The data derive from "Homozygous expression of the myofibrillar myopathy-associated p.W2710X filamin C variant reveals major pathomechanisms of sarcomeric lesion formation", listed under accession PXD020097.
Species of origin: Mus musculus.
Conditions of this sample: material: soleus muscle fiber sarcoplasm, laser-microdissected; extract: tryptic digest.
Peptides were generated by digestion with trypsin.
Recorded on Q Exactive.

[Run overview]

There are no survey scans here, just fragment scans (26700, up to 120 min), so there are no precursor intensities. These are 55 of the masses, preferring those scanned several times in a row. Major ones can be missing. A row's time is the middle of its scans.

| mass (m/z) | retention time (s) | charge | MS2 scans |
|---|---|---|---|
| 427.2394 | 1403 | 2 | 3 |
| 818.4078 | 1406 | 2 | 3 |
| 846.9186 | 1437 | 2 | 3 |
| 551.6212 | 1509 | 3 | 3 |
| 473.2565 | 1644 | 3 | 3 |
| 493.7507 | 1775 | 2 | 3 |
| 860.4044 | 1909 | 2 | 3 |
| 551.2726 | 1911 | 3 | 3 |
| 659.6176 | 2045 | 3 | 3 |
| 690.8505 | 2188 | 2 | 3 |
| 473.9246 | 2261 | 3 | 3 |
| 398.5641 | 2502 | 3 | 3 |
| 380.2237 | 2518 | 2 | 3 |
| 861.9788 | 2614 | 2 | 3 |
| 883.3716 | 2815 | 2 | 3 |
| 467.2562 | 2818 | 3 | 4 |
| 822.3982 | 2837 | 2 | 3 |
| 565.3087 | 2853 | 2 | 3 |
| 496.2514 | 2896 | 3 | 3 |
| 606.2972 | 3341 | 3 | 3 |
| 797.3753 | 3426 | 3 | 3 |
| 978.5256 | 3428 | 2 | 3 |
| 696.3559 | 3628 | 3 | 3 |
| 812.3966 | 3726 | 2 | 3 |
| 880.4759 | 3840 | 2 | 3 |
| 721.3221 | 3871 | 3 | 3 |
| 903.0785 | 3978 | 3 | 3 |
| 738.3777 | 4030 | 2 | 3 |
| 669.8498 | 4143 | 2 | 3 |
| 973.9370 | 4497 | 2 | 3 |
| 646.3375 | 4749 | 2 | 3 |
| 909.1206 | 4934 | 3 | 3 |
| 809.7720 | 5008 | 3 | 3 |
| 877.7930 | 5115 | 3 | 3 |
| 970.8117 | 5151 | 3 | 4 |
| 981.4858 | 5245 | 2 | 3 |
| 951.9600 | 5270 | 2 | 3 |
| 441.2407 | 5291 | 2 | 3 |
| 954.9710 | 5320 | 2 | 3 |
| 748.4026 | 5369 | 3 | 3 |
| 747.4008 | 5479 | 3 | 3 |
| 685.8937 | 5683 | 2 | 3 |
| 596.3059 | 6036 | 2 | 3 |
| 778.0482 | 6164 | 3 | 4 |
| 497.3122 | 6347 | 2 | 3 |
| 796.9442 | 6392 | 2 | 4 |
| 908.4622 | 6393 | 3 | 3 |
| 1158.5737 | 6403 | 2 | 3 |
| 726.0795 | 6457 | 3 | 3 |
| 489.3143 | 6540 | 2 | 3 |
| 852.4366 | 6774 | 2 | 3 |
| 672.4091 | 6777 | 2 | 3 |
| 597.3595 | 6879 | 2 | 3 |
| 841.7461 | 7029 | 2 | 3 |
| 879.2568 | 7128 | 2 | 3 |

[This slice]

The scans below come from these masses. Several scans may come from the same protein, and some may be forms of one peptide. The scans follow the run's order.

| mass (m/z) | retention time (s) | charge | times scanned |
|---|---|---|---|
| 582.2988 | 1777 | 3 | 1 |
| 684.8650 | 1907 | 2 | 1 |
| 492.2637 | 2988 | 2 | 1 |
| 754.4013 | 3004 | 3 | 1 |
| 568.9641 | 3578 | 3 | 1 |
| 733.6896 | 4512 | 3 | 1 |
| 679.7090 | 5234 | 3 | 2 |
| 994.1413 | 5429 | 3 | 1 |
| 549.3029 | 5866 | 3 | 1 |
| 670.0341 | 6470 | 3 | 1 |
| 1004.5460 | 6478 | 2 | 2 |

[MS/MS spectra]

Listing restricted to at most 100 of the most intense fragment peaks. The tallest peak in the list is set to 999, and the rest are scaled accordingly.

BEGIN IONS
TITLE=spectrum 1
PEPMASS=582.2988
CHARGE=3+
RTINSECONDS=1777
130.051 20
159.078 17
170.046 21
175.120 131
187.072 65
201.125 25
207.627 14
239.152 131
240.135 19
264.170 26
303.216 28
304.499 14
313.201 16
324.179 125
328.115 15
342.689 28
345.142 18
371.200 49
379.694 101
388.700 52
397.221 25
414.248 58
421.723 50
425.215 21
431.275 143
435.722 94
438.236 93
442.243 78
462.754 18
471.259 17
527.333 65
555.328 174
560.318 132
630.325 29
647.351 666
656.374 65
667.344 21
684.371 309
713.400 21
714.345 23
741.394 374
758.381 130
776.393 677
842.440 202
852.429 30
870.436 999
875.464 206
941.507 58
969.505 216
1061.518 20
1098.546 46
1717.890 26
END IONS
Fragment ions: 159.078 -> EG-CO internal | 175.120 -> y1 | 187.072 -> EG internal | 207.627 -> y3-NH3^2+ | 303.216 -> y2 | 313.201 -> b2 | 324.179 -> y5^2+ | 342.689 -> b5^2+ | 345.142 -> SEQ internal | 371.200 -> b6^2+ | 379.694 -> y6-H2O^2+ | 388.700 -> y6^2+ | 414.248 -> a3 | 425.215 -> b3-NH3 | 431.275 -> y3 | 435.722 -> b7^2+ | 438.236 -> y7^2+ | 442.243 -> b3 | 527.333 -> a4 | 555.328 -> b4 | 560.318 -> y4 | 630.325 -> y5-NH3 | 647.351 -> y5 | 656.374 -> a5 | 667.344 -> b5-NH3 | 684.371 -> b5 | 713.400 -> a6 | 741.394 -> b6 | 758.381 -> y6-H2O | 776.393 -> y6 | 842.440 -> a7 | 852.429 -> b7-H2O | 870.436 -> b7 | 875.464 -> y7 | 941.507 -> a8 | 969.505 -> b8 | 1061.518 -> y9 | 1098.546 -> b9
Possible identities:
1) (cam)-VRELEGEVESEQKR: 75%
Source protein: Myosin-2 (Myh2, G3UW82), if the peptide is right

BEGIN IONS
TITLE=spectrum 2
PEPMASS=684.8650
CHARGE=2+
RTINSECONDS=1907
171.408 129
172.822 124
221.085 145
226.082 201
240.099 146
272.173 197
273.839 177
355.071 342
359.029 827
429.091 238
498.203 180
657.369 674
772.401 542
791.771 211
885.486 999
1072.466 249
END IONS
Fragment ions: 272.173 -> y2 | 657.369 -> y5 | 772.401 -> y6 | 885.486 -> y7
Possible identities:
1) INQQLDTK(fo)QPR: 35%
Source protein: Myosin-2 (Myh2, G3UW82) (or a close relative), if the peptide is right

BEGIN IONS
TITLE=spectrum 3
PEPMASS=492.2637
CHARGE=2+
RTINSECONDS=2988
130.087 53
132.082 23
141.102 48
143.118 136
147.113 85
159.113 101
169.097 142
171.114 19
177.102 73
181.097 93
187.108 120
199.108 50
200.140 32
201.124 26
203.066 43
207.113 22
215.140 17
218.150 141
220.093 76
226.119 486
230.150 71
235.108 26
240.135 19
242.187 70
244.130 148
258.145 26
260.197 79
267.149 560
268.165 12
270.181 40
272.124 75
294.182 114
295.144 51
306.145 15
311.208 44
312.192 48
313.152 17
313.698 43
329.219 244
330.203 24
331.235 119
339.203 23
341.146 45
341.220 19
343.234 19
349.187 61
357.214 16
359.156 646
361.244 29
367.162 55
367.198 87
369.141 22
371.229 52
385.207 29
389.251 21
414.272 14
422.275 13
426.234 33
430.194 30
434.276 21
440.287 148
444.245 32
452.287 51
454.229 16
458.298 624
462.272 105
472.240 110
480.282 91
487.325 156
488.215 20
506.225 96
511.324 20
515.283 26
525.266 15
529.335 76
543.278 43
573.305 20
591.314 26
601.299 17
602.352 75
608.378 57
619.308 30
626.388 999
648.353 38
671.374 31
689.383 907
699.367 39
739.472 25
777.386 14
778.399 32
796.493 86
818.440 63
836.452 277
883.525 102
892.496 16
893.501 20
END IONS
Fragment ions: 130.087 -> y1-NH3 | 147.113 -> y1 | 200.140 -> y2-H2O | 201.124 -> y2-NH3 | 218.150 -> y2 | 267.149 -> a2 | 295.144 -> b2 | 331.235 -> y3 | 341.146 -> SDK(fo)-H2O internal | 341.220 -> K(fo)IA internal | 359.156 -> SDK(fo) internal | 385.207 -> DK(fo)I internal | 472.240 -> SDK(fo)I internal | 487.325 -> y4 | 506.225 -> FSDK(fo) internal | 602.352 -> y5 | 671.374 -> y6-H2O | 689.383 -> y6 | 818.440 -> y7-H2O | 836.452 -> y7
Possible identities:
1) FFSDK(fo)IAK: 90%
Source protein: Kappa-casein (CSN3, P02668, Bos taurus), a common contaminant

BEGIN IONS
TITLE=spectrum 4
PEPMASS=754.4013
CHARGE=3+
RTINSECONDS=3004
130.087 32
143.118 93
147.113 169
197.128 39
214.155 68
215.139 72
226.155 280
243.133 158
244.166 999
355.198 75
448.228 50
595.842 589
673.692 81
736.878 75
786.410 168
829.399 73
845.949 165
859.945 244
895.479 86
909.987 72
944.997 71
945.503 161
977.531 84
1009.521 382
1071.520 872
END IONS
Fragment ions: 130.087 -> y1-NH3 | 147.113 -> y1 | 214.155 -> AK(me) internal | 215.139 -> a2 | 226.155 -> y2-H2O | 243.133 -> b2 | 244.166 -> y2 | 355.198 -> y3-H2O | 595.842 -> y11^2+ | 673.692 -> y18^3+ | 736.878 -> b13^2+ | 786.410 -> b14^2+ | 859.945 -> b15^2+ | 944.997 -> b17^2+ | 977.531 -> y9 | 1009.521 -> b18^2+ | 1071.520 -> b9
Possible identities:
1) IEAQNRPFDAK(me)TSVFVAEPK: 40%
Source protein: Myosin-2 (Myh2, G3UW82), if the peptide is right

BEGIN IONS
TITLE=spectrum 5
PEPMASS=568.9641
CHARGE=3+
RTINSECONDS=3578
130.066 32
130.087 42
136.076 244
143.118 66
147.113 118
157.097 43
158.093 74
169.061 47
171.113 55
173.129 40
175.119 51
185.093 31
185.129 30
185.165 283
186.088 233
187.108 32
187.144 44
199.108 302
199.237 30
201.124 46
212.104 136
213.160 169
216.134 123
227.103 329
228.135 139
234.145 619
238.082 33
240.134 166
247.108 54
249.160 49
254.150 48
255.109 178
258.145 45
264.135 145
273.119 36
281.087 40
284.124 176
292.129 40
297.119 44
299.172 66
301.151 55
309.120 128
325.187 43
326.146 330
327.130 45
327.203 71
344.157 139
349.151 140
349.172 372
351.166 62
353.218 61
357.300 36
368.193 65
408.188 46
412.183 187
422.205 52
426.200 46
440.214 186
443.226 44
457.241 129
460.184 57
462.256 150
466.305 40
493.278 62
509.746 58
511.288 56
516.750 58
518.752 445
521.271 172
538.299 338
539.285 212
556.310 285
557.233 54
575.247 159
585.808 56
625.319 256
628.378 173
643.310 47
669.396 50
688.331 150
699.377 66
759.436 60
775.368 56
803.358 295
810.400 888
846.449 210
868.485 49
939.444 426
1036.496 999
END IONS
Fragment ions: 130.087 -> y1-NH3 | 136.076 -> immonium Y | 147.113 -> y1 | 158.093 -> NA-CO internal | 185.129 -> AI internal | 185.165 -> a2 | 186.088 -> NA internal | 199.108 -> PE-CO internal | 213.160 -> b2 | 216.134 -> y2-H2O | 227.103 -> PE internal | 228.135 -> LN internal | 234.145 -> y2 | 255.109 -> NAS-H2O internal | 264.135 -> QY-CO internal | 273.119 -> NAS internal | 284.124 -> PEG internal | 292.129 -> QY internal | 299.172 -> LNA internal | 327.203 -> b3 | 344.157 -> NASA internal | 349.151 -> GQY internal | 349.172 -> y3 | 412.183 -> PEGQ internal | 462.256 -> y4 | 509.746 -> y9-H2O^2+ | 518.752 -> y9^2+ | 538.299 -> b6-H2O | 539.285 -> b6-NH3 | 556.310 -> b6 | 575.247 -> PEGQY internal | 625.319 -> y5 | 669.396 -> b7 | 688.331 -> PEGQYI internal | 810.400 -> y7 | 939.444 -> y8 | 1036.496 -> y9
Possible identities:
1) VLNASAIPEGQYIDSK: 99%
Source protein: Myosin-2 (Myh2, G3UW82)

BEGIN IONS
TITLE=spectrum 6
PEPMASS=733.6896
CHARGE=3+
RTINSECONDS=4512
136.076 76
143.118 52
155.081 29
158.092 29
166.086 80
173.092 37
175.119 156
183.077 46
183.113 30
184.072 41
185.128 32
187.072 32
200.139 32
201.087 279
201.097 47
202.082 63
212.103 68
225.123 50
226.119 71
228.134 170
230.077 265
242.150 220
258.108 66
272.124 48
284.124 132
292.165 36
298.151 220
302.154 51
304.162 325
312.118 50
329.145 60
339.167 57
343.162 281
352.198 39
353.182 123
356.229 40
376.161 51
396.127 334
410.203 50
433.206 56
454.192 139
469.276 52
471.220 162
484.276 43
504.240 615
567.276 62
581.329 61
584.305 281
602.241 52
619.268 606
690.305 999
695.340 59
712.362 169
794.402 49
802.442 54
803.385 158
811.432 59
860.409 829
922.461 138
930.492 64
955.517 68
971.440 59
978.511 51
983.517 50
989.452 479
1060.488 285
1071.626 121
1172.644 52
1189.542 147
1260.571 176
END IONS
Fragment ions: 158.092 -> y1-NH3 | 173.092 -> AE-CO internal | 175.119 -> y1 | 183.077 -> AE-H2O internal | 185.128 -> LA internal | 187.072 -> EG internal | 200.139 -> QV-CO internal | 201.087 -> AE internal | 202.082 -> a2 | 228.134 -> QV internal | 230.077 -> b2 | 242.150 -> LQ internal | 258.108 -> AEG internal | 272.124 -> AEA internal | 304.162 -> y2 | 329.145 -> QAE internal | 343.162 -> b3 | 433.206 -> y3 | 454.192 -> b4-NH3 | 469.276 -> QLQV internal | 471.220 -> b4 | 504.240 -> y4 | 567.276 -> b5-NH3 | 584.305 -> b5 | 602.241 -> y5-NH3 | 619.268 -> y5 | 690.305 -> y6 | 695.340 -> b6-NH3 | 712.362 -> b6 | 794.402 -> b7-NH3 | 803.385 -> y7 | 811.432 -> b7 | 860.409 -> y8 | 922.461 -> b8-NH3 | 971.440 -> y9-H2O | 989.452 -> y9 | 1060.488 -> y10 | 1189.542 -> y11 | 1260.571 -> y12
Possible identities:
1) NDLQLQVQAEAEGLADAEER: 99%
Source protein: Myosin-2 (Myh2, G3UW82)

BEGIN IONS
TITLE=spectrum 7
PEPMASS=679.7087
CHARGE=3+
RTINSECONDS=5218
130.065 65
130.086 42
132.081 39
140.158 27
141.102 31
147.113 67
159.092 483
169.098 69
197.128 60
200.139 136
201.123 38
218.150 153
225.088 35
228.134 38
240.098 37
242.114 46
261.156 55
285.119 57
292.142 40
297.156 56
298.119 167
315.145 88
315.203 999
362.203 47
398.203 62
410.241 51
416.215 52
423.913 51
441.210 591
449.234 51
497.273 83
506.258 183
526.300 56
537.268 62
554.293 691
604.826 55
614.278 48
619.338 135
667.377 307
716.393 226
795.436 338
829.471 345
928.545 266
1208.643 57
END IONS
Fragment ions: 130.086 -> y1-NH3 | 141.102 -> PA-CO internal | 147.113 -> y1 | 159.092 -> immonium W | 169.098 -> PA internal | 197.128 -> VP internal | 200.139 -> y2-H2O | 201.123 -> y2-NH3 | 218.150 -> y2 | 228.134 -> QV internal | 242.114 -> b2 | 297.156 -> PAQ internal | 315.145 -> QW internal | 315.203 -> y3 | 410.241 -> PAQI internal | 416.215 -> LSNT internal | 441.210 -> b4 | 526.300 -> a5 | 537.268 -> b5-NH3 | 554.293 -> b5 | 667.377 -> b6 | 716.393 -> y7 | 795.436 -> b7 | 829.471 -> y8 | 928.545 -> y9 | 1208.643 -> b10
Possible identities:
1) (cam)-SPAQILQWQVLSNTVPAK: 75%
Source protein: Kappa-casein (CSN3, P02668, Bos taurus), a common contaminant, if the peptide is right

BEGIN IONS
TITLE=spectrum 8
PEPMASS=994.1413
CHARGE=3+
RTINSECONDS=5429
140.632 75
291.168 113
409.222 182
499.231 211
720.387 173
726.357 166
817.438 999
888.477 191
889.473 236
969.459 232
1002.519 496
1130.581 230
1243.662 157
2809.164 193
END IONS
Fragment ions: 409.222 -> y7^2+ | 499.231 -> b4 | 720.387 -> y6 | 726.357 -> b6 | 817.438 -> y7 | 888.477 -> y8 | 969.459 -> b8 | 1002.519 -> y9 | 1130.581 -> y10 | 1243.662 -> y11
Possible identities:
1) VDHFVQWGVDNYNYLQNAPPGFFPR: 90%
Source protein: MICOS complex subunit Mic26 (Apoo, Q9DCZ4)

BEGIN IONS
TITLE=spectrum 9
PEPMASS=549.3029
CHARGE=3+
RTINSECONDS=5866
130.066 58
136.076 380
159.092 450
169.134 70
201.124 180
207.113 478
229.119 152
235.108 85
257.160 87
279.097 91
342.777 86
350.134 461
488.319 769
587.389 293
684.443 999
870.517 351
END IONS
Fragment ions: 136.076 -> immonium Y | 159.092 -> immonium W | 201.124 -> VT internal | 207.113 -> a2 | 229.119 -> DL internal | 235.108 -> b2 | 257.160 -> y2-NH3 | 279.097 -> YD internal | 350.134 -> b3 | 488.319 -> y4 | 587.389 -> y5 | 684.443 -> y6 | 870.517 -> y7
Possible identities:
1) AYDLVVDWPVTLVR: 90%
Source protein: NADH dehydrogenase [ubiquinone] 1 beta subcomplex subunit 10 (Ndufb10, Q9DCS9)

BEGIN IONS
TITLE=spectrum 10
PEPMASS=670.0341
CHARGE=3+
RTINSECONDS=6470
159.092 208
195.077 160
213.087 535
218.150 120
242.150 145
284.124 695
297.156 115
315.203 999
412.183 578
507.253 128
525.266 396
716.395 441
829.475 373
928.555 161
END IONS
Fragment ions: 159.092 -> immonium W | 195.077 -> b2-H2O | 213.087 -> b2 | 218.150 -> y2 | 242.150 -> QI internal | 284.124 -> b3 | 297.156 -> PAQ internal | 315.203 -> y3 | 412.183 -> b4 | 507.253 -> b5-H2O | 525.266 -> b5 | 716.395 -> y7 | 829.475 -> y8 | 928.555 -> y9
Possible identities:
1) (fo)-SPAQILQWQVLSNTVPAK: 90%
Source protein: Kappa-casein (CSN3, P02668, Bos taurus), a common contaminant

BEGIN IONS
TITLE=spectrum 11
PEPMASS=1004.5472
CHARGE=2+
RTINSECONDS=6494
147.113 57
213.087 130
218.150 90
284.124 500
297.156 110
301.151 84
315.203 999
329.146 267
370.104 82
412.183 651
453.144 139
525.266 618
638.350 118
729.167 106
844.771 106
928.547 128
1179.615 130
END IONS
Same neutral mass as scan 10, in a different charge state and at about the same time. Shared peaks include scan 10's b2, b3, b4, b5, y2, y3 and y9.
Fragment ions: 147.113 -> y1 | 213.087 -> b2 | 218.150 -> y2 | 284.124 -> b3 | 297.156 -> PAQ internal | 315.203 -> y3 | 412.183 -> b4 | 525.266 -> b5 | 638.350 -> b6 | 928.547 -> y9 | 1179.615 -> b10
Possible identities:
1) (fo)-SPAQILQWQVLSNTVPAK: 85%
Source protein: Kappa-casein (CSN3, P02668, Bos taurus), a common contaminant

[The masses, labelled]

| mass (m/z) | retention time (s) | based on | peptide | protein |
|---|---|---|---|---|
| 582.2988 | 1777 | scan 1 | (cam)-VRELEGEVESEQKR (uncertain) | Myh2, if the peptide is right |
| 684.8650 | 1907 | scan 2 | INQQLDTK(fo)QPR (only a guess) | Myh2 (or a close relative), if the peptide is right |
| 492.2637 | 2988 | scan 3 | FFSDK(fo)IAK | CSN3 of Bos taurus, a contaminant |
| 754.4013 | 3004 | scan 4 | IEAQNRPFDAK(me)TSVFVAEPK (only a guess) | Myh2, if the peptide is right |
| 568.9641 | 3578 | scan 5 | VLNASAIPEGQYIDSK | Myh2 |
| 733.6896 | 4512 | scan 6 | NDLQLQVQAEAEGLADAEER | Myh2 |
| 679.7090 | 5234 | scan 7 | (cam)-SPAQILQWQVLSNTVPAK (uncertain) | CSN3 of Bos taurus, a contaminant, if the peptide is right |
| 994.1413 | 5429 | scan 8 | VDHFVQWGVDNYNYLQNAPPGFFPR | Apoo |
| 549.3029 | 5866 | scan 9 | AYDLVVDWPVTLVR | Ndufb10 |
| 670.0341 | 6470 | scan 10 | (fo)-SPAQILQWQVLSNTVPAK | CSN3 of Bos taurus, a contaminant |
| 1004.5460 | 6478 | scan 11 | (fo)-SPAQILQWQVLSNTVPAK | CSN3 of Bos taurus, a contaminant |

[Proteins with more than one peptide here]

- Scans 3, 10 and 11: 2 peptides of Kappa-casein (CSN3, P02668, Bos taurus), a common contaminant. These scans cover residues 38-45 and 90-107 of its 190 residues. Scan 7 may belong here too.
- Scans 5 and 6: 2 peptides of Myosin-2 (Myh2, G3UW82). These scans cover residues 731-746 and 892-911 of its 1942 residues. Scans 1, 2 and 4 may belong here too.